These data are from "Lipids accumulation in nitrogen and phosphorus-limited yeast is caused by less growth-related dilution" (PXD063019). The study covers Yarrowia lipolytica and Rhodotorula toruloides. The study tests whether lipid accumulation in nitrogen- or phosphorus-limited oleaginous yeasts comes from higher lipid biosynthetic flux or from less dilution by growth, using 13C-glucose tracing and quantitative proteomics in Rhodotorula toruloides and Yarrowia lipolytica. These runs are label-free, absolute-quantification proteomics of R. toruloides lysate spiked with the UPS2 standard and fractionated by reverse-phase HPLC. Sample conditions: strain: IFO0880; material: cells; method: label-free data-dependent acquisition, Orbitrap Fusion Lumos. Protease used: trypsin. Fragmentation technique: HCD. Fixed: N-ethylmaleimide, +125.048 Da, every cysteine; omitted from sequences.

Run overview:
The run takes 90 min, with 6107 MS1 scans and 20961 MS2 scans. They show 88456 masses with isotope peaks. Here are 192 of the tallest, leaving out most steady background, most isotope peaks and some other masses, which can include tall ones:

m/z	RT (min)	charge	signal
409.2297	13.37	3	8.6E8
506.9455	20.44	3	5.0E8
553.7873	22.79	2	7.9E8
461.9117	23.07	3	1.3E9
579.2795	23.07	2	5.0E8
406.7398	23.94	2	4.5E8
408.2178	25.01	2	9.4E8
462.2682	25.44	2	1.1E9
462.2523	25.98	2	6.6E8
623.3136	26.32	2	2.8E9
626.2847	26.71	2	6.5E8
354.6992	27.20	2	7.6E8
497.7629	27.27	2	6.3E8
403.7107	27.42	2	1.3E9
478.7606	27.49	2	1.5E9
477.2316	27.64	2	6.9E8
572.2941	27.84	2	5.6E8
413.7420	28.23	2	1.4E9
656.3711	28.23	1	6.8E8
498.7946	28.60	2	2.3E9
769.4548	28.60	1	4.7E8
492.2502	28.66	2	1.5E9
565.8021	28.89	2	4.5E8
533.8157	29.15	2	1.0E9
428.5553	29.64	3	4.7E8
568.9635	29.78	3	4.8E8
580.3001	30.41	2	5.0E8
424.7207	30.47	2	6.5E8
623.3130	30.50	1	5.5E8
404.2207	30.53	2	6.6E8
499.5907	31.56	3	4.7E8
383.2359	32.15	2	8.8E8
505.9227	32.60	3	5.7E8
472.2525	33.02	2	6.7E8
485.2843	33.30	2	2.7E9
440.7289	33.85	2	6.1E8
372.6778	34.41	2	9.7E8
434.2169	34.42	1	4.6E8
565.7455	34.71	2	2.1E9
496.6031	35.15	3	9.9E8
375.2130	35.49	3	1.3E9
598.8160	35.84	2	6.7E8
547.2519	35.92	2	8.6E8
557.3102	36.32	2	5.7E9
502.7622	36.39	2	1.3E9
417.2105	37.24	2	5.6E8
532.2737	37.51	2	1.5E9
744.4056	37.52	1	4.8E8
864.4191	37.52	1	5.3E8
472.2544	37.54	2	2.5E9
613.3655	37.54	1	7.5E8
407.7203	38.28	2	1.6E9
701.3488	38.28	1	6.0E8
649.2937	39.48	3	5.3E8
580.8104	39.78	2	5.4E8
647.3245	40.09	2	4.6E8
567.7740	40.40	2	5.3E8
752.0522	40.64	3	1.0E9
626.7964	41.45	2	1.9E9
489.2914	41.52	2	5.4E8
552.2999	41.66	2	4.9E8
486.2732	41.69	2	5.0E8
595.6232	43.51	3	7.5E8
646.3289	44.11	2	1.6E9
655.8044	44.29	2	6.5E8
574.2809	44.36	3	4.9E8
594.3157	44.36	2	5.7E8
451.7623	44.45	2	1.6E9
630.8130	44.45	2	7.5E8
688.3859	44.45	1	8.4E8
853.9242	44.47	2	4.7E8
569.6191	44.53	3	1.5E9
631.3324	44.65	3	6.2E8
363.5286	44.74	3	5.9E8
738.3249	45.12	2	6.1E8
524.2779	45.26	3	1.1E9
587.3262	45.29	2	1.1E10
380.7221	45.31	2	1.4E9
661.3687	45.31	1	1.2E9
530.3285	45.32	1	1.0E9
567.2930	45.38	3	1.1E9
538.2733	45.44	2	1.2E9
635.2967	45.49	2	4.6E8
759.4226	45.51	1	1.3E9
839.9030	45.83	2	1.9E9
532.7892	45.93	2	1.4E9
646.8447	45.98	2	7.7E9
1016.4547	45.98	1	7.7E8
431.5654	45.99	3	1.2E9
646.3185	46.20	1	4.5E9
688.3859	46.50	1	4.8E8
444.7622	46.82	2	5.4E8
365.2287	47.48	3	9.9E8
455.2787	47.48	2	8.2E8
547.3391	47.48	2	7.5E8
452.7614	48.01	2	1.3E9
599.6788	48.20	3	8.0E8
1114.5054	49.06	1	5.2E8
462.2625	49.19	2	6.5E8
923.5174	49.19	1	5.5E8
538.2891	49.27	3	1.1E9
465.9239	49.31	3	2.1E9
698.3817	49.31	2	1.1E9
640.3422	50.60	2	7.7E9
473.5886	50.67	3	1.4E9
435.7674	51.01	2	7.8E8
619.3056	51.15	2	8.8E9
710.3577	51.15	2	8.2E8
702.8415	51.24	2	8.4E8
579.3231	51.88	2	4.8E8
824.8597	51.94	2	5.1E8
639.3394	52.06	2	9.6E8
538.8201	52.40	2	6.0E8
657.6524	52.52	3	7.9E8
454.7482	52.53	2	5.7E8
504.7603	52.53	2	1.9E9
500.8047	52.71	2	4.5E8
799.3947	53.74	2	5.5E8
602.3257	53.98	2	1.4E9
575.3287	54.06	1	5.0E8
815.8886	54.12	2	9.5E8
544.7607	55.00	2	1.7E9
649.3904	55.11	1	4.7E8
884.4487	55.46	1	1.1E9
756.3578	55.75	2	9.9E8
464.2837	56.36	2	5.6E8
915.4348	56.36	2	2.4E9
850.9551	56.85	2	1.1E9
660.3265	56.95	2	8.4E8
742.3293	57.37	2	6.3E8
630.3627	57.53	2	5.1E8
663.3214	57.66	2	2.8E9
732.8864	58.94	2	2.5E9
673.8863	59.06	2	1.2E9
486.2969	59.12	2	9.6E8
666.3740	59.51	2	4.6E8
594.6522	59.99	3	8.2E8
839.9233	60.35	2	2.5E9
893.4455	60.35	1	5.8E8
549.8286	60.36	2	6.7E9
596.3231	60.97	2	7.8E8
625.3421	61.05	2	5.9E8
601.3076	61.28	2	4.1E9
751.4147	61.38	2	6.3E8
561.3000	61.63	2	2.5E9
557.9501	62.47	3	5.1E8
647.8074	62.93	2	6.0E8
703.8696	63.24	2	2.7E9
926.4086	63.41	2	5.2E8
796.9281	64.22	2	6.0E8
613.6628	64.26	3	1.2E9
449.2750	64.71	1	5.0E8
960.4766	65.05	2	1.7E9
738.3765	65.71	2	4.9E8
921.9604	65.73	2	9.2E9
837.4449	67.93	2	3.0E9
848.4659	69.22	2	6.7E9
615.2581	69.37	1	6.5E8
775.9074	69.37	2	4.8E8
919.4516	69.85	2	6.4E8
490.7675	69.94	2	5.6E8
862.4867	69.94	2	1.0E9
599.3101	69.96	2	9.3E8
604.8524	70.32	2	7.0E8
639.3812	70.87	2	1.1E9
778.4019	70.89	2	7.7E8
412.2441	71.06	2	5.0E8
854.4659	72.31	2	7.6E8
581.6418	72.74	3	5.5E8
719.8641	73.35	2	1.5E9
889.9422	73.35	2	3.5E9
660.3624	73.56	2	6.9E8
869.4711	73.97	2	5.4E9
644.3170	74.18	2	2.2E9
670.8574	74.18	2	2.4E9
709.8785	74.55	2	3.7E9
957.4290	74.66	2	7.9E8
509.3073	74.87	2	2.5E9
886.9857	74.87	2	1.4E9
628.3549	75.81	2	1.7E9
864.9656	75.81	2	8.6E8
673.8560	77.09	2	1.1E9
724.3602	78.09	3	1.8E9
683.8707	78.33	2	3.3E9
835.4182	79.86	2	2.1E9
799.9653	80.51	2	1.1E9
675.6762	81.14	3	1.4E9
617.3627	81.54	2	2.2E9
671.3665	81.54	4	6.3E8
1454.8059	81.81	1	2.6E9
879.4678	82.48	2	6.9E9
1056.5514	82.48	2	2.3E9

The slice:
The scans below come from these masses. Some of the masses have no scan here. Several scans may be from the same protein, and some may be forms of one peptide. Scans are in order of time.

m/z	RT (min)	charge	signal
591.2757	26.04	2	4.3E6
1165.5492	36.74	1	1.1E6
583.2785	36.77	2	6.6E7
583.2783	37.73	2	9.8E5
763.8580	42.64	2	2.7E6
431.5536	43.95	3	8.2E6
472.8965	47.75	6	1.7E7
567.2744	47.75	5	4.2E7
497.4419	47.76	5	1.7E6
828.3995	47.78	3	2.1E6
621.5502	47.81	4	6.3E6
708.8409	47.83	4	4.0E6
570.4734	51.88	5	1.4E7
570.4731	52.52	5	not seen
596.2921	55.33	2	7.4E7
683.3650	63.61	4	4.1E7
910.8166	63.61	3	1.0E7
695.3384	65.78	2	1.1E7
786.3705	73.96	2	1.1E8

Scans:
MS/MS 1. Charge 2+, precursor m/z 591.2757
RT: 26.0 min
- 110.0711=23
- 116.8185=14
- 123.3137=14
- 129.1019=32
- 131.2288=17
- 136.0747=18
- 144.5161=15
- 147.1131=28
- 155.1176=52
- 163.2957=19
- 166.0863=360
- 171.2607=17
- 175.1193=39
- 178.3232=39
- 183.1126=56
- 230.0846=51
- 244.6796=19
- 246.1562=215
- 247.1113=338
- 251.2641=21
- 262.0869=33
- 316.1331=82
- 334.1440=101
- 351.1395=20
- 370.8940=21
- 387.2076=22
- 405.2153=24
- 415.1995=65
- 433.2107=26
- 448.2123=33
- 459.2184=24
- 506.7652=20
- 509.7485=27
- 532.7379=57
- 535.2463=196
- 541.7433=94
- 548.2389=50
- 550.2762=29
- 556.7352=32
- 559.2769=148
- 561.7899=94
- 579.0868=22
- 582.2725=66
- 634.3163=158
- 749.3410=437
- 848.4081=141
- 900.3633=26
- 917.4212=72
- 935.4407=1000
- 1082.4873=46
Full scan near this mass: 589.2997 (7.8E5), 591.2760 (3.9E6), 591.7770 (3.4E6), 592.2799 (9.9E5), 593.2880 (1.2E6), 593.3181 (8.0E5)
Leading candidate: VM[Oxidation]SVDVSSDAR (firm, 99%)
Protein: U4/U6 snRNP-specific spliceosomal protein (AAT19DRAFT_11524, A0A2S9ZX13)
Fragment assignments: y9 935.4407; y7 749.3410; b2 247.1113; y2 246.1562; y5 535.2463; y6 634.3163; prec-CH4SO++ 559.2769; y8 848.4081; b3 334.1440; y10++ 541.7433; b3-H2O 316.1331; y9-H2O 917.4212; prec-H2O++ 582.2725; b4-H2O 415.1995; y10-H2O++ 532.7379; b2-CH4SO 183.1126; b5 548.2389; y10 1082.4873; y1 175.1193; y4 448.2123; b4 433.2107; a4 405.2153; y9-H2O++ 459.2184

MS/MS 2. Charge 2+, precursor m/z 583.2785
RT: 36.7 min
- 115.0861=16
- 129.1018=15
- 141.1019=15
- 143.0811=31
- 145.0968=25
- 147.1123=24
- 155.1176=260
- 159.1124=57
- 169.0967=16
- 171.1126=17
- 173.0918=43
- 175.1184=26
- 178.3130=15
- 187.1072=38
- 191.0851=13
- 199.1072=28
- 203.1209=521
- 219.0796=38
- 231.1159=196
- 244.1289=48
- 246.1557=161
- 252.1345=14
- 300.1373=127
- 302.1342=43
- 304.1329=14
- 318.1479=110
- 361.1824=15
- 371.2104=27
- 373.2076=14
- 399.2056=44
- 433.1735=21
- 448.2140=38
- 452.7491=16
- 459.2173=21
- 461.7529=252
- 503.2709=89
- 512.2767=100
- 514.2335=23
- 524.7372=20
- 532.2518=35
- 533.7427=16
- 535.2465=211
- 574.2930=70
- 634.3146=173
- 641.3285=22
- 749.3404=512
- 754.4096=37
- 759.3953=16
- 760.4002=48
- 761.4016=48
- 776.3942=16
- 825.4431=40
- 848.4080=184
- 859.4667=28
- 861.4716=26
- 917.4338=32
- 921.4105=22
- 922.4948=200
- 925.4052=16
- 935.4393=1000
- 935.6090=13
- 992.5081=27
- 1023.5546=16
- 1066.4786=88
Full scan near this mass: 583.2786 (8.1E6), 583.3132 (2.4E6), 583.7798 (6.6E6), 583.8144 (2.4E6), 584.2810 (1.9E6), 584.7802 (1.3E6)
Compared with scan 1, this peptide measures about 15.99 Da lighter. Recurring here: scan 1's y1, y2, y4, y5, y6, y7, y8 and y9. Shifted by that mass, divided by the ion's charge: that scan's b2 to 231.1159, b3 to 318.1479, y10 to 1066.4786, y10++ to 533.7427.
Leading candidate: VMSVDVSSDAR (firm, 99%)
Protein: U4/U6 snRNP-specific spliceosomal protein (AAT19DRAFT_11524, A0A2S9ZX13)
Fragment assignments: y9 935.4393; a2 203.1209; y7 749.3404; y5 535.2465; b2 231.1159; y8 848.4080; y6 634.3146; y2 246.1557; b3-H2O 300.1373; b3 318.1479; y10 1066.4786; internal SV-CO 159.1124; b4-H2O 399.2056; internal SVD 302.1342; internal SV 187.1072; internal MS 219.0796; y4 448.2140; y9-H2O 917.4338; y1 175.1184; b5-H2O 514.2335; y9-H2O++ 459.2173; internal MSVD 433.1735; y10-H2O++ 524.7372; y10++ 533.7427; internal SV-H2O 169.0967; y3 361.1824; internal MS-CO 191.0851

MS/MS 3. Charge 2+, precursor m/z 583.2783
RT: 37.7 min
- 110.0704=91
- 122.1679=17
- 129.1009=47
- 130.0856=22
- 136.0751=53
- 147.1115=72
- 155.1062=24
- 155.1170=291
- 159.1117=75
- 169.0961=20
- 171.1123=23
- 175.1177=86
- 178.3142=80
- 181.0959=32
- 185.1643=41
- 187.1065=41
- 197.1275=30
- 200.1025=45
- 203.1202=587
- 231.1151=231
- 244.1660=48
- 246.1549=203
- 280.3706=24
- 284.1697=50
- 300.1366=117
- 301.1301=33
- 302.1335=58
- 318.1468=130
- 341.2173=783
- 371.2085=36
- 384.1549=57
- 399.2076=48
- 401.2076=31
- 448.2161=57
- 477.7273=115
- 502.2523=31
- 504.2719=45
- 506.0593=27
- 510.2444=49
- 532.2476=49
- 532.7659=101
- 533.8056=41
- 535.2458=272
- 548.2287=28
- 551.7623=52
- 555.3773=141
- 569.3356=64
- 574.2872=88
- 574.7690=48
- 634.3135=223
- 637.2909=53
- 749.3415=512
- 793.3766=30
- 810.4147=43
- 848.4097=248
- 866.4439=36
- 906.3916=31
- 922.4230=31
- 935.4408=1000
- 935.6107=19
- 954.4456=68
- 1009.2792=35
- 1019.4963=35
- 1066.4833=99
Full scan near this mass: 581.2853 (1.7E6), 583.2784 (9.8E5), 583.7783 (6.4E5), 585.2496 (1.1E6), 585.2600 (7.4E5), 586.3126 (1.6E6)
Same precursor as scan 2. Recurring here: scan 2's y2, y4, y5, y6, y7, y8, y9 and y10.
Leading candidate: VMSVDVSSDAR (firm, 99%)
Protein: U4/U6 snRNP-specific spliceosomal protein (AAT19DRAFT_11524, A0A2S9ZX13)
Fragment assignments: y9 935.4408; a2 203.1202; y7 749.3415; y5 535.2458; y8 848.4097; b2 231.1151; y6 634.3135; y2 246.1549; b3 318.1468; b3-H2O 300.1366; y10 1066.4833; y1 175.1177; internal SV-CO 159.1117; internal SVD 302.1335; y4 448.2161; b5 532.2476; b4-H2O 399.2076; prec-NH3++ 574.7690; internal SV 187.1065; internal SV-H2O 169.0961

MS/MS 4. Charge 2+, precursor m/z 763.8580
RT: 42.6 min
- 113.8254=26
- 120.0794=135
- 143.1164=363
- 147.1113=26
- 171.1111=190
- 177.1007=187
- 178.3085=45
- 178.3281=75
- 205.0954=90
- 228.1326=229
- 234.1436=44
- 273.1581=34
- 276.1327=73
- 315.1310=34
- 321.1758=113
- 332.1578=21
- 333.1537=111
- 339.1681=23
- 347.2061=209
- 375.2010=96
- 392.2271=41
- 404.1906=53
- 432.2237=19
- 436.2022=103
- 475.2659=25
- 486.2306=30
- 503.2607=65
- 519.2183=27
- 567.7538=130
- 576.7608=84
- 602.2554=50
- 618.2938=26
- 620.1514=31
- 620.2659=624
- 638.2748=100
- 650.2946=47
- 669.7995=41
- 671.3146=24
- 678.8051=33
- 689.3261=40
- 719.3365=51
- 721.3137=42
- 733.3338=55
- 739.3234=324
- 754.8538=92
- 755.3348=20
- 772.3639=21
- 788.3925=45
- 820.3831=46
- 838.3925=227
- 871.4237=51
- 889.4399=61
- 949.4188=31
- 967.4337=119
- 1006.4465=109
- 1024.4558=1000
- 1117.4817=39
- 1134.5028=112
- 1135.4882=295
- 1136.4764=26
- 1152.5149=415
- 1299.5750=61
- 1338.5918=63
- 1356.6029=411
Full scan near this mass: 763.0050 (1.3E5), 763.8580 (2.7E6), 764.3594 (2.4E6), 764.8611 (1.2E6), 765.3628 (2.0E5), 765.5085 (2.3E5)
Leading candidate: AVGFQGEVTW[Oxidation]DSSK (good, 90%)
Protein: GDP-L-fucose synthase (FGENESH: predicted gene_10.264, A0A0K3CQT2)
Fragment assignments: y9 1024.4558; y5-H2O 620.2659; y10 1152.5149; y12 1356.6029; a2 143.1164; y6 739.3234; y10-NH3 1135.4882; b3 228.1326; y7 838.3925; a4 347.2061; b2 171.1111; internal GF-CO 177.1007; F immonium 120.0794; y10-H2O++ 567.7538; y8 967.4337; y3 321.1758; y10-H2O 1134.5028; internal GFQ 333.1537; y9-H2O 1006.4465; y4 436.2022; y5 638.2748; b4 375.2010; prec-H2O++ 754.8538; internal GF 205.0954; y10++ 576.7608; internal FQ 276.1327; b5 503.2607; y12-H2O 1338.5918; b9 889.4399; y11 1299.5750; b9-H2O 871.4237; y13-H2O++ 719.3365; y11++ 650.2946; y7-H2O 820.3831; b8 788.3925; y2 234.1436; y6-H2O 721.3137; y12-H2O++ 669.7995; b7 689.3261; internal QGE 315.1310; y12++ 678.8051; y8-H2O 949.4188; b5-NH3 486.2306; y1 147.1113; a5 475.2659; b7-H2O 671.3146; internal VGFQ 432.2237

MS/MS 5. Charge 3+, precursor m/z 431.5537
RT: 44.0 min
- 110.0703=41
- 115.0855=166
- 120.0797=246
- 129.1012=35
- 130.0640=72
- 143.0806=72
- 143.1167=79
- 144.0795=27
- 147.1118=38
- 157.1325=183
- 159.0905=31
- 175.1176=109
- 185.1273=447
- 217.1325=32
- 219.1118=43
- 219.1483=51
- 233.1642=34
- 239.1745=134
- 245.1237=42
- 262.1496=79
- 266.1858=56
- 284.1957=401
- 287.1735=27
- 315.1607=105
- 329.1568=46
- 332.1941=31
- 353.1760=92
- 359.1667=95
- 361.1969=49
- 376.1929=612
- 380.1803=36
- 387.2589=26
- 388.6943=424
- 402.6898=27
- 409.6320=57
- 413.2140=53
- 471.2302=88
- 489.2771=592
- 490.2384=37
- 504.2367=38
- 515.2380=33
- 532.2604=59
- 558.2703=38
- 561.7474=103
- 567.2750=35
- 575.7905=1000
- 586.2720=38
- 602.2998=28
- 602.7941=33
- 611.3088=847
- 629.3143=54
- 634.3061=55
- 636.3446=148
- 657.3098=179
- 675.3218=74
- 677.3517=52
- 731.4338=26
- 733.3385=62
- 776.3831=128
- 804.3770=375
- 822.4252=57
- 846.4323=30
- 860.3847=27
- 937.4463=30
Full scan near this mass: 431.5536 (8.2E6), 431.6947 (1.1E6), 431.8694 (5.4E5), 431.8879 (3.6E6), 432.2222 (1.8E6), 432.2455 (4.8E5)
Leading candidate: AAGRDWFINSR (firm, 99%)
Protein: alpha-1,2-Mannosidase (AAT19DRAFT_8932, A0A2T0AIP5)
Fragment assignments: y9++ 575.7905; y10++ 611.3088; y3 376.1929; y4 489.2771; b7 804.3770; F immonium 120.0797; b6 657.3098; a2 115.0855; y5 636.3446; a7 776.3831; y1 175.1176; y3-NH3 359.1667; b5 471.2302; y2 262.1496; b2 143.0806; y6 822.4252; a6 629.3143; b6++ 329.1568; y2-NH3 245.1237; y9-NH3++ 567.2750; internal GRDW 515.2380; y10-NH3++ 602.7941; W immonium 159.0905; y7 937.4463; y10-H2O++ 602.2998; b7++ 402.6898

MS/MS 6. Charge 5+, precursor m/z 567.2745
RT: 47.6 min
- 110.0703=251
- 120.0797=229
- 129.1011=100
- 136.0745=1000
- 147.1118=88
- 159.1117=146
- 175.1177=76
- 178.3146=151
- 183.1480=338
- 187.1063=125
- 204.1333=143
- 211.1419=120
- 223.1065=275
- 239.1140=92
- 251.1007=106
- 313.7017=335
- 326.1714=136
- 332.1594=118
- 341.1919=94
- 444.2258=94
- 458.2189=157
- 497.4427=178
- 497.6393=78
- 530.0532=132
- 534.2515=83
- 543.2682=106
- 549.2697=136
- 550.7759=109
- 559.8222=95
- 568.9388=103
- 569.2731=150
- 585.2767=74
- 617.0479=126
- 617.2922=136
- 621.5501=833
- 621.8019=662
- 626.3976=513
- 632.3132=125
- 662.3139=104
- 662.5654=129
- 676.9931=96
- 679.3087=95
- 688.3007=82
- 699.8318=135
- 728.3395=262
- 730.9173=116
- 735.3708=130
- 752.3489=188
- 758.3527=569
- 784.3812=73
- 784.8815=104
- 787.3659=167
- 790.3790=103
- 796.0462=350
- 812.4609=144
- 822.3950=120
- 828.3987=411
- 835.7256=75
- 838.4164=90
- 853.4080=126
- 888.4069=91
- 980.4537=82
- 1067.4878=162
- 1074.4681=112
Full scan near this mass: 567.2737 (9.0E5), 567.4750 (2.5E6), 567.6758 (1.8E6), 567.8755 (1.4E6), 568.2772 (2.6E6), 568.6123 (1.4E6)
Leading candidate: VSYPIDESHVHLGPPHSSNFGYAHGK (firm, 99%)
Protein: GDP-L-fucose synthase (FGENESH: predicted gene_10.264, A0A0K3CQT2)
Fragment assignments: Y immonium 136.0745; y21+++ 758.3527; y23+++ 828.3987; y22+++ 796.0462; internal PI-CO 183.1480; internal SY-CO 223.1065; y14++ 728.3395; H immonium 110.0703; F immonium 120.0797; y23^5 497.4427; y10 1067.4878; y16+++ 569.2731; a2 159.1117; y2 204.1333; internal PID 326.1714; y13++ 699.8318; y24^5 530.0532; y16++ 853.4080; y6 632.3132; b2 187.1063; internal PI 211.1419; b3-H2O 332.1594; internal SY 251.1007; y15++ 784.8815; y1-H2O 129.1011; y19+++ 676.9931; y3 341.1919; y1 147.1118; y10++ 534.2515; y9 980.4537; y23^5 isotope 497.6393

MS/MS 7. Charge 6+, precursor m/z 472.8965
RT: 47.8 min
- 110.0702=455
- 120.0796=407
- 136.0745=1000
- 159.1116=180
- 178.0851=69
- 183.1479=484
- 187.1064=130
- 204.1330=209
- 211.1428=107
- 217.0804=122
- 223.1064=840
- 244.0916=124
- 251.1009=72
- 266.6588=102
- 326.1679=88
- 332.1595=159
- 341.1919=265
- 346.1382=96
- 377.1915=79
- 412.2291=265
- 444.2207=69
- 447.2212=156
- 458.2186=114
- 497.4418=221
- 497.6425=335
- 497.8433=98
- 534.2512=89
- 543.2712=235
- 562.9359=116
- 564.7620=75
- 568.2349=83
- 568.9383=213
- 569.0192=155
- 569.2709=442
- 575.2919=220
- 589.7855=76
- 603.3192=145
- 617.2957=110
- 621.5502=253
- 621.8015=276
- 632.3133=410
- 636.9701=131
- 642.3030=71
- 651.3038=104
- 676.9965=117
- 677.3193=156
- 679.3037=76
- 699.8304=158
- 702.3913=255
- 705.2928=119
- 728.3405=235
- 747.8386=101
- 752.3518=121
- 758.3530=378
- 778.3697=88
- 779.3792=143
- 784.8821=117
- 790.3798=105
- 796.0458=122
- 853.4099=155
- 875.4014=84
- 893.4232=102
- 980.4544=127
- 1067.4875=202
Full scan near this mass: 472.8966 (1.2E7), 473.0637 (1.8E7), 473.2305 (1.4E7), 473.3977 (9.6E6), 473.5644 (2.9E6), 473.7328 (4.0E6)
Same neutral mass as scan 6, in a different charge state and at about the same time. The peaks in common include that scan's y13++, y14++, y15++, y16++, y16+++, y19+++, y21+++ and y22+++.
Leading candidate: VSYPIDESHVHLGPPHSSNFGYAHGK (firm, 99%)
Protein: GDP-L-fucose synthase (FGENESH: predicted gene_10.264, A0A0K3CQT2)
Fragment assignments: Y immonium 136.0745; internal SY-CO 223.1064; internal PI-CO 183.1479; H immonium 110.0702; y16+++ 569.2709; y6 632.3133; F immonium 120.0796; y21+++ 758.3530; y3 341.1919; y4 412.2291; y14++ 728.3405; y5 575.2919; y2 204.1330; y10 1067.4875; a2 159.1116; b3-H2O 332.1595; y13++ 699.8304; b4 447.2212; y16++ 853.4099; y7 779.3792; b2 187.1064; y9 980.4544; internal ES 217.0804; y22+++ 796.0458; y19+++ 676.9965; y15++ 784.8821; internal PI 211.1428; y12++ 651.3038; y8 893.4232; y10++ 534.2512; internal PID 326.1679; internal PIDESH 679.3037; internal SY 251.1009; y12-H2O++ 642.3030

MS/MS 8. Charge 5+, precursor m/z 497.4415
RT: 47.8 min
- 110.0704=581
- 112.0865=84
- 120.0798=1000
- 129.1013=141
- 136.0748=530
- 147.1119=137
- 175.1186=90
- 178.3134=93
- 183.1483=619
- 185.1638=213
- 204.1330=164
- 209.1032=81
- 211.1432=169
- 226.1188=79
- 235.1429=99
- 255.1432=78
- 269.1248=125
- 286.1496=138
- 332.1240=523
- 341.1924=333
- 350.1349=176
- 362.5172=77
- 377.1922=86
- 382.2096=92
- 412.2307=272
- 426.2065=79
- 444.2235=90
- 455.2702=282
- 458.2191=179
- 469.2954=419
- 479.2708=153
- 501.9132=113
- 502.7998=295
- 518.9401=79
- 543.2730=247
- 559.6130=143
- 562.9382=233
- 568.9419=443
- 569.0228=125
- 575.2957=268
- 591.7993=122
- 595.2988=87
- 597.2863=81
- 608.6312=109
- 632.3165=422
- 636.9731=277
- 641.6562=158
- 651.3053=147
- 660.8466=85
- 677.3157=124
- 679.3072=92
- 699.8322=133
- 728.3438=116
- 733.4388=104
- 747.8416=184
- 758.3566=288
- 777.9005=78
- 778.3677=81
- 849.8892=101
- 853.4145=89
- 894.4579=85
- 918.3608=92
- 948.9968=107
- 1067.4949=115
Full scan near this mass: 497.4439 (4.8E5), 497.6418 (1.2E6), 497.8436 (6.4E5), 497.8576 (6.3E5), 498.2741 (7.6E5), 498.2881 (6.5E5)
Compared with scan 7, this peptide measures about 349.16 Da lighter. The two peak together, so the shorter may have broken off the longer in the ion source. The peaks in common include that scan's y5, y6, y10, y12++, y13++, y14++, y16++ and y21+++.
Leading candidate: PIDESHVHLGPPHSSNFGYAHGK (firm, 99%)
Protein: GDP-L-fucose synthase (FGENESH: predicted gene_10.264, A0A0K3CQT2)
Fragment assignments: F immonium 120.0798; a2 183.1483; H immonium 110.0704; Y immonium 136.0748; b16+++ 568.9419; y6 632.3165; y3 341.1924; y21+++ 758.3566; b18+++ 636.9731; y4 412.2307; y5 575.2957; b10++ 543.2730; b8++ 458.2191; b2 211.1432; y2 204.1330; y12++ 651.3053; y1-H2O 129.1013; y1 147.1119; y13++ 699.8322; b11++ 591.7993; y14++ 728.3438; y10 1067.4949; b14+++ 501.9132; b6 679.3072; y16++ 853.4145; internal AH 209.1032; b7 778.3677; b10+++ 362.5172

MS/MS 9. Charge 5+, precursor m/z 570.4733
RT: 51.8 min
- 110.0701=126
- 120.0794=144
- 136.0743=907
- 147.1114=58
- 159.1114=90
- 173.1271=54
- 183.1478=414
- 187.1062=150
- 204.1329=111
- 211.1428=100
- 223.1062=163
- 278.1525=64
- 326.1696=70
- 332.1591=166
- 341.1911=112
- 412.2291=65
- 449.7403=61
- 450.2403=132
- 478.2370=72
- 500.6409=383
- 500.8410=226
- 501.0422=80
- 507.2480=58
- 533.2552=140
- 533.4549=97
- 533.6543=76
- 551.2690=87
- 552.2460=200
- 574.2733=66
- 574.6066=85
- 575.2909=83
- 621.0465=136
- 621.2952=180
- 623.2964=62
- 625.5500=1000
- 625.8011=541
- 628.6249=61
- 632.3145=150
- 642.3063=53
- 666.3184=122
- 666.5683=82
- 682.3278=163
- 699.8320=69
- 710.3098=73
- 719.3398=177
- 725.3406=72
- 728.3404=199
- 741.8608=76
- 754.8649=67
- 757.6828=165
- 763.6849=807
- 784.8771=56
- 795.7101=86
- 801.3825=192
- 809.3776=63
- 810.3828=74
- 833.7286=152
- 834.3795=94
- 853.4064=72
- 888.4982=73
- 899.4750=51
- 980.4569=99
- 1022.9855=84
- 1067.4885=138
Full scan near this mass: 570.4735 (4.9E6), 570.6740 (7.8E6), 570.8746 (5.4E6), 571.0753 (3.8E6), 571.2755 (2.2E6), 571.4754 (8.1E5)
Relative to scan 6, this peptide measures about 15.99 Da heavier. Shared peaks include scan 6's y3, y6, y9, y10, y13++, y14++, y15++ and y16++. Moved by the same mass, divided by the ion's charge: that scan's y19+++ to 682.3278, y21+++ to 763.6849, y22+++ to 801.3825, y23+++ to 833.7286, y23^5 to 500.6409.
Leading candidate: VSYPIDESH[Oxidation]VHLGPPHSSNFGYAHGK (tentative, 55%) or VSYPIDESHVH[Oxidation]LGPPHSSNFGYAHGK (speculative, 15%)
Protein: GDP-L-fucose synthase (FGENESH: predicted gene_10.264, A0A0K3CQT2), if the peptide is right
Fragment assignments for the leading candidate: Y immonium 136.0743; y21+++ 763.6849; internal PI-CO 183.1478; y23^5 500.6409; y23^5 isotope 500.8410; y14++ 728.3404; y22+++ 801.3825; y14-H2O++ 719.3398; b3-H2O 332.1591; y19+++ 682.3278; y23+++ 833.7286; y6 632.3145; b2 187.1062; F immonium 120.0794; y24^5 533.2552; y10 1067.4885; H immonium 110.0701; y3 341.1911; y2 204.1329; internal PI 211.1428; y9 980.4569; y24^5 isotope 533.4549; a2 159.1114; y19++ 1022.9855; y5 575.2909; y23^5 2nd isotope 501.0422; y24^5 2nd isotope 533.6543; y20+++ 725.3406; y16++ 853.4064; internal PID 326.1696; y13++ 699.8320; y4 412.2291; y1 147.1114; y15++ 784.8771; y12-H2O++ 642.3063

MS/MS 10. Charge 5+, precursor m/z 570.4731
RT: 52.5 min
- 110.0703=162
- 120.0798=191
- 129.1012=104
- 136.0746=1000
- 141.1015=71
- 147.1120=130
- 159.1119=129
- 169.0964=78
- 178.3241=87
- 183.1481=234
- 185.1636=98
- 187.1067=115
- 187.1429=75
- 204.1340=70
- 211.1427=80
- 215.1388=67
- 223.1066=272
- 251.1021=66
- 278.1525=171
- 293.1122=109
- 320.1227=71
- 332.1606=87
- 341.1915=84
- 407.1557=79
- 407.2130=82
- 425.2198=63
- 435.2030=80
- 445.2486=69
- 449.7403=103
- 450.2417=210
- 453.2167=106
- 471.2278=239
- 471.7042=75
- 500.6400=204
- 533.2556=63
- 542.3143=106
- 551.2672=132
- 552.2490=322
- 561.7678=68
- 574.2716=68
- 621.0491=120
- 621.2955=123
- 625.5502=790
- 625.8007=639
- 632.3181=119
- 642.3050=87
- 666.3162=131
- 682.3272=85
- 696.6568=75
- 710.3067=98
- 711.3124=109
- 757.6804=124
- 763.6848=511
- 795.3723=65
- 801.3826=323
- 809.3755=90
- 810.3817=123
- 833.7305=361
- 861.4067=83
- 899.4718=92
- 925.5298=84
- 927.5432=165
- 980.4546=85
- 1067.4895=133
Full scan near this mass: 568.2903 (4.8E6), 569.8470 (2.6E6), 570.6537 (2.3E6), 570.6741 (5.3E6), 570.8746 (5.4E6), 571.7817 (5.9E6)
Leading candidate: VSYPIDESHVHLGPPH[Oxidation]SSNFGYAHGK (speculative, 15%) or VSYPIDESHVH[Oxidation]LGPPHSSNFGYAHGK (speculative, 15%)
Protein: GDP-L-fucose synthase (FGENESH: predicted gene_10.264, A0A0K3CQT2), if the peptide is right
Fragment assignments for the leading candidate: Y immonium 136.0746; y21+++ 763.6848; y23+++ 833.7305; y22+++ 801.3826; y23^5 500.6400; F immonium 120.0798; H immonium 110.0703; y10 1067.4895; y1 147.1120; a2 159.1119; y6 632.3181; b2 187.1067; y1-H2O 129.1012; b3-H2O 332.1606; y9 980.4546; y19+++ 682.3272; y3 341.1915; y16++ 861.4067; b2-H2O 169.0964; y2 204.1340; y24^5 533.2556

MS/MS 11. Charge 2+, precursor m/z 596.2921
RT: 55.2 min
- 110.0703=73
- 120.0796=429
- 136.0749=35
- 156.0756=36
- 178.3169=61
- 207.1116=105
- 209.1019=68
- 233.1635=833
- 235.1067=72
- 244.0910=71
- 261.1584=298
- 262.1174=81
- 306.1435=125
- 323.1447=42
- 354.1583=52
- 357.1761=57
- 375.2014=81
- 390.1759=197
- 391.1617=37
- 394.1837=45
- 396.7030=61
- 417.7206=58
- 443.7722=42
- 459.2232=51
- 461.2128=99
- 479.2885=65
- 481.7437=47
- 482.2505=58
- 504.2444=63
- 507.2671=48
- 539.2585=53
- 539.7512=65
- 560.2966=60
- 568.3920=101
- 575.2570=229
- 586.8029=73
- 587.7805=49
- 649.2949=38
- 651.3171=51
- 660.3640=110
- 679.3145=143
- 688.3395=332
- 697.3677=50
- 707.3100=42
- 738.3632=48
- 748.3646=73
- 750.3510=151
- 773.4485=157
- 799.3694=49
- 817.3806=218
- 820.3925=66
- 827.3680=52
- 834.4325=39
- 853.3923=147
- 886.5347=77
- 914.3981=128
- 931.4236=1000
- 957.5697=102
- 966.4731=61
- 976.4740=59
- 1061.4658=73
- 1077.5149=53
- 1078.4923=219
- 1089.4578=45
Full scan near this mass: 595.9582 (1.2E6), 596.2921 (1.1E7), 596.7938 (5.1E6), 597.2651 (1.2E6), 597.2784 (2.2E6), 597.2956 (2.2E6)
Leading candidate: none found
Part of the spectrum fits: SFALLEVERK, charge 2, m/z 596.34; its peaks: b2 235.1067; b3 306.1435; y5 660.3640; y6 773.4485; y7 886.5347; y8 957.5697

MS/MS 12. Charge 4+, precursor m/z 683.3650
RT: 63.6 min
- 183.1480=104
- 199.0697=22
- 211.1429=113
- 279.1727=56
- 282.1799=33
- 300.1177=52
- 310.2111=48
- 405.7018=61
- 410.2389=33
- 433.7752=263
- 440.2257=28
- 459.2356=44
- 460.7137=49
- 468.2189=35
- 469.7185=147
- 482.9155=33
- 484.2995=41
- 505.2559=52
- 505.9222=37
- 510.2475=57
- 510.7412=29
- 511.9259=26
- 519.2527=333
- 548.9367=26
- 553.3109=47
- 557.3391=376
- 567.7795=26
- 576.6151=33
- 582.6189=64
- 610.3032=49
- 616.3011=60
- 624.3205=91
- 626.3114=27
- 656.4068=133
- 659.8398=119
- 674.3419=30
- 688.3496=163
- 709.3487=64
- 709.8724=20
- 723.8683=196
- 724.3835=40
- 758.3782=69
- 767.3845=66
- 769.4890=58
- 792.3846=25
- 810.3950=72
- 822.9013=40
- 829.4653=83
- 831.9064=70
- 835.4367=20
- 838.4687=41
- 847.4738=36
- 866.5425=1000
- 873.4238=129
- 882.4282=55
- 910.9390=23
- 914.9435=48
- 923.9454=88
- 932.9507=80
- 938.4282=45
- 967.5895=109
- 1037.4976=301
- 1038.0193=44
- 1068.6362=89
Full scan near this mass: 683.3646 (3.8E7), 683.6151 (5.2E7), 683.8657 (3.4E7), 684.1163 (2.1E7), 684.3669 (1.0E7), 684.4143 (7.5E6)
Leading candidate: SDHKPSQSAVPLAGASETTPIVPLATR (firm, 99%)
Protein: Uncharacterized protein (FGENESH: predicted gene_9.258, A0A0K3CPD6)
Fragment assignments: y8 866.5425; y5 557.3391; b10++ 519.2527; b10 1037.4976; y8++ 433.7752; b15++ 723.8683; b14++ 688.3496; b9++ 469.7185; y6 656.4068; b18-H2O++ 873.4238; b13++ 659.8398; internal PL 211.1429; y9 967.5895; internal PL-CO 183.1480; b12++ 624.3205; y10 1068.6362; b19-H2O++ 923.9454; b19++ 932.9507; b17++ 831.9064; b16-H2O++ 758.3782; b16++ 767.3845; y7 769.4890; b10-H2O++ 510.2475; y5++ 279.1727; b18++ 882.4282; b9-H2O++ 460.7137; internal VPL 310.2111; b9 938.4282; b14+++ 459.2356; b21++ 1038.0193; y17-H2O++ 838.4687; y9++ 484.2995; b17-H2O++ 822.9013; y17++ 847.4738; b4 468.2189; internal PLA 282.1799; b15+++ 482.9155; internal PLAGA 410.2389; b10-NH3++ 510.7412; b13+++ 440.2257; b16+++ 511.9259; b11++ 567.7795

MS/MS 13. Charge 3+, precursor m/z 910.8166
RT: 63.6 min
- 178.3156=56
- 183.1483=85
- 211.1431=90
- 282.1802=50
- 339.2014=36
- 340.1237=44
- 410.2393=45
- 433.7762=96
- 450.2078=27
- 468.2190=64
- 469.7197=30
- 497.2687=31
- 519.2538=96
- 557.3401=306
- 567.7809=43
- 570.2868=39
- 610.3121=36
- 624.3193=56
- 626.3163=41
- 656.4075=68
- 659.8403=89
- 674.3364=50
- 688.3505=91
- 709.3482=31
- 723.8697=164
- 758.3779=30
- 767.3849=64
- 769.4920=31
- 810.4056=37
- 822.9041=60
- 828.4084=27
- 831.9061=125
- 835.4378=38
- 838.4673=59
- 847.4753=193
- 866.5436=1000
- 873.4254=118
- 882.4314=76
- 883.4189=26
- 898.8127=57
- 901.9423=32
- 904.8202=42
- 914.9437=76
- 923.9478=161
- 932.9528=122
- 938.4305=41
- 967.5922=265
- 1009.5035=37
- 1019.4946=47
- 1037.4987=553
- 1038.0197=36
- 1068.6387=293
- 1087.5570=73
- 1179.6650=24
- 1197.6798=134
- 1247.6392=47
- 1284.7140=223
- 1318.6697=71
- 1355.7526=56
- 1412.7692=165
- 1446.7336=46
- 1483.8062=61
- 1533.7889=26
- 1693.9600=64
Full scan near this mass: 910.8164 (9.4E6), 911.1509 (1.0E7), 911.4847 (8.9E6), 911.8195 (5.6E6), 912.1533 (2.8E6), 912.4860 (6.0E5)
Same neutral mass as scan 12, in a different charge state and at about the same time. The peaks in common include that scan's y5, y6, y7, y8, y8++, y9, y10 and y17++.
Leading candidate: SDHKPSQSAVPLAGASETTPIVPLATR (firm, 99%)
Protein: Uncharacterized protein (FGENESH: predicted gene_9.258, A0A0K3CPD6)
Fragment assignments: y8 866.5436; b10 1037.4987; y5 557.3401; y10 1068.6387; y9 967.5922; y12 1284.7140; y17++ 847.4753; y14 1412.7692; b15++ 723.8697; b19-H2O++ 923.9478; y11 1197.6798; b17++ 831.9061; b19++ 932.9528; b18-H2O++ 873.4254; y8++ 433.7762; b10++ 519.2538; b14++ 688.3505; internal PL 211.1431; b13++ 659.8403; internal PL-CO 183.1483; b18++ 882.4314; b22++ 1087.5570; b13 1318.6697; y6 656.4075; y17 1693.9600; b16++ 767.3849; b4 468.2190; y15 1483.8062; b17-H2O++ 822.9041; y17-H2O++ 838.4673; b12++ 624.3193; y13 1355.7526; internal PLA 282.1802; b12 1247.6392; b10-H2O 1019.4946; b15 1446.7336; internal PLAGA 410.2393; b3 340.1237; b11++ 567.7809; prec-H2O+++ 904.8202; b9 938.4305; internal PSQSAV 570.2868; a10 1009.5035; b21++ 1038.0197; internal PLAG 339.2014; y7 769.4920; internal PLAGAS 497.2687; b9++ 469.7197; b16-H2O++ 758.3779; b4-H2O 450.2078; y11-H2O 1179.6650

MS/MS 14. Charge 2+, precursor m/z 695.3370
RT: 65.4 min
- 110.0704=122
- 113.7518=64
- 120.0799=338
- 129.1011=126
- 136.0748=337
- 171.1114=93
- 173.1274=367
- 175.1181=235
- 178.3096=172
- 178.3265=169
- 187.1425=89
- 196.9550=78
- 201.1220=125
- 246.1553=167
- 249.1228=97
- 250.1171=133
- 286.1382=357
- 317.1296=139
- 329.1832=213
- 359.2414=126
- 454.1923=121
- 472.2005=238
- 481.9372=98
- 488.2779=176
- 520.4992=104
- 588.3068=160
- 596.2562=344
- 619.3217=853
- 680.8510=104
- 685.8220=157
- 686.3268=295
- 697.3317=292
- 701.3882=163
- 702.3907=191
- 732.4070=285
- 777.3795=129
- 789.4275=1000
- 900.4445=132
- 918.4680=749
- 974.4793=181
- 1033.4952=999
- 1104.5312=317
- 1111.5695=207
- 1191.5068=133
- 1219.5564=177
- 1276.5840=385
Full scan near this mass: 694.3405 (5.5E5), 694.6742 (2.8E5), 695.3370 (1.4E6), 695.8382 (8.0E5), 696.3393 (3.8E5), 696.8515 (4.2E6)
Leading candidate: LGDADEGIMELAR (firm, 99%)
Protein: NAD-dependent protein deacetylase (AAT19DRAFT_11475, A0A2S9ZWY8)
Fragment assignments: y7 789.4275; y9 1033.4952; y5 619.3217; y8 918.4680; y12 1276.5840; b3 286.1382; y10 1104.5312; prec-H2O++ 686.3268; y6 732.4070; b5 472.2005; y1 175.1181; y11 1219.5564; y4 488.2779; y2 246.1553; y3 359.2414; b5-H2O 454.1923; b2 171.1114

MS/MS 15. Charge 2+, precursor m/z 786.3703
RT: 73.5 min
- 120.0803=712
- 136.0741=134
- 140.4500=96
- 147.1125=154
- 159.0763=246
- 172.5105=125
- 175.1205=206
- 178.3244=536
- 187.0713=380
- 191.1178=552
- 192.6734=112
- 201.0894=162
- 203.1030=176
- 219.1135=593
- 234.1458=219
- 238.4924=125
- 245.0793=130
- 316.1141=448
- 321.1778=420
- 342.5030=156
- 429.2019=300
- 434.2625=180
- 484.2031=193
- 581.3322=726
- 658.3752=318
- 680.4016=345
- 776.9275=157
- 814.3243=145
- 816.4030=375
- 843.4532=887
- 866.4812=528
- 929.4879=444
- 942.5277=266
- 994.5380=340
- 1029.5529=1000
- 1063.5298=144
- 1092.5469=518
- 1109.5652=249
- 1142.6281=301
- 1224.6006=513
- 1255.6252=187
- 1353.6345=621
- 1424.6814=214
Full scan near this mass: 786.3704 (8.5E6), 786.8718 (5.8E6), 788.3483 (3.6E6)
Leading candidate: FAEDDQWVFLSSK (firm, 99%)
Protein: GDP-L-fucose synthase (FGENESH: predicted gene_10.264, A0A0K3CQT2)
Fragment assignments: y5 581.3322; F immonium 120.0803; y11 1353.6345; b2 219.1135; a2 191.1178; y7 866.4812; y9-NH3 1092.5469; y10 1224.6006; internal AED 316.1141; y3 321.1778; y6 680.4016; y8 994.5380; y9 1109.5652; y2 234.1458; y12 1424.6814; y4 434.2625; internal AE 201.0894; y1 147.1125; internal ED 245.0793

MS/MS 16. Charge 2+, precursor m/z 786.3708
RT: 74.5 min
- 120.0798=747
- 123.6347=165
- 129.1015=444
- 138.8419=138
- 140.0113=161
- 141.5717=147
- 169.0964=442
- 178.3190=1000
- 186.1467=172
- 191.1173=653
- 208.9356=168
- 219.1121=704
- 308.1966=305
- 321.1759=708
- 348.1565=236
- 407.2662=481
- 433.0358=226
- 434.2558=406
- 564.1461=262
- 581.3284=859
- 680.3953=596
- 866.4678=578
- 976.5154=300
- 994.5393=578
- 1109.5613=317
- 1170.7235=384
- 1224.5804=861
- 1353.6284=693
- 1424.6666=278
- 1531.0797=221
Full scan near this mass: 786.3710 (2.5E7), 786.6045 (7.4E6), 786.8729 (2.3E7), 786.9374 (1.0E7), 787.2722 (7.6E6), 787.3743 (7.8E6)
Same precursor as scan 15. Recurring here: scan 15's y5, y6, y7, y8, y9, y10, y11 and y12.
Leading candidate: FAEDDQWVFLSSK (firm, 99%)
Protein: GDP-L-fucose synthase (FGENESH: predicted gene_10.264, A0A0K3CQT2)
Fragment assignments: y10 1224.5804; y5 581.3284; F immonium 120.0798; y3 321.1759; b2 219.1121; y11 1353.6284; a2 191.1173; y6 680.3953; y7 866.4678; y8 994.5393; y1-H2O 129.1015; y4 434.2558; y9 1109.5613; y8-H2O 976.5154; y12 1424.6666; b3 348.1565

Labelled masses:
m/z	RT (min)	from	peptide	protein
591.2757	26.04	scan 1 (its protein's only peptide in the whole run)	VM[Oxidation]SVDVSSDAR	U4/U6 snRNP-specific spliceosomal protein (A0A2S9ZX13) (rests on one peptide)
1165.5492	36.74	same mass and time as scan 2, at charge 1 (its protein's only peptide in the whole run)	VMSVDVSSDAR	U4/U6 snRNP-specific spliceosomal protein (A0A2S9ZX13) (rests on one peptide)
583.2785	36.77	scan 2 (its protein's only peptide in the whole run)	VMSVDVSSDAR	U4/U6 snRNP-specific spliceosomal protein (A0A2S9ZX13) (rests on one peptide)
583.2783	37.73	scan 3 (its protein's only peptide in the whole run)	VMSVDVSSDAR	U4/U6 snRNP-specific spliceosomal protein (A0A2S9ZX13) (rests on one peptide)
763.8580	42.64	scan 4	AVGFQGEVTW[Oxidation]DSSK	GDP-L-fucose synthase (A0A0K3CQT2)
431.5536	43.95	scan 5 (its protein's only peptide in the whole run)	AAGRDWFINSR	alpha-1,2-Mannosidase (A0A2T0AIP5) (rests on one peptide)
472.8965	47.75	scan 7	VSYPIDESHVHLGPPHSSNFGYAHGK	GDP-L-fucose synthase (A0A0K3CQT2)
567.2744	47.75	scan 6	VSYPIDESHVHLGPPHSSNFGYAHGK	GDP-L-fucose synthase (A0A0K3CQT2)
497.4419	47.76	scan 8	PIDESHVHLGPPHSSNFGYAHGK	GDP-L-fucose synthase (A0A0K3CQT2)
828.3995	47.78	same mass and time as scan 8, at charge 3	PIDESHVHLGPPHSSNFGYAHGK	GDP-L-fucose synthase (A0A0K3CQT2)
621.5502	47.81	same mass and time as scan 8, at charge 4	PIDESHVHLGPPHSSNFGYAHGK	GDP-L-fucose synthase (A0A0K3CQT2)
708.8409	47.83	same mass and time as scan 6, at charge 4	VSYPIDESHVHLGPPHSSNFGYAHGK	GDP-L-fucose synthase (A0A0K3CQT2)
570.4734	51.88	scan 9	VSYPIDESH[Oxidation]VHLGPPHSSNFGYAHGK (uncertain)	GDP-L-fucose synthase (A0A0K3CQT2), if the peptide is right
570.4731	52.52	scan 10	VSYPIDESHVHLGPPH[Oxidation]SSNFGYAHGK (only a guess)	GDP-L-fucose synthase (A0A0K3CQT2), if the peptide is right
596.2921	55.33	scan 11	no label	-
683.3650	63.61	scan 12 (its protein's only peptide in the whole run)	SDHKPSQSAVPLAGASETTPIVPLATR	Uncharacterized protein (A0A0K3CPD6) (rests on one peptide)
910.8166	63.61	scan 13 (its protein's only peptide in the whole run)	SDHKPSQSAVPLAGASETTPIVPLATR	Uncharacterized protein (A0A0K3CPD6) (rests on one peptide)
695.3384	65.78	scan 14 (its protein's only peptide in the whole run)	LGDADEGIMELAR	NAD-dependent protein deacetylase (A0A2S9ZWY8) (rests on one peptide)
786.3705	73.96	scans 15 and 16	FAEDDQWVFLSSK	GDP-L-fucose synthase (A0A0K3CQT2)

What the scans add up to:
- Scans 4, 6, 7, 8, 15 and 16: 4 peptides of GDP-L-fucose synthase (FGENESH: predicted gene_10.264, A0A0K3CQT2). These scans cover residues 37-49, 127-152 and 267-280 of its 333 residues. Scans 9 and 10 may belong here too.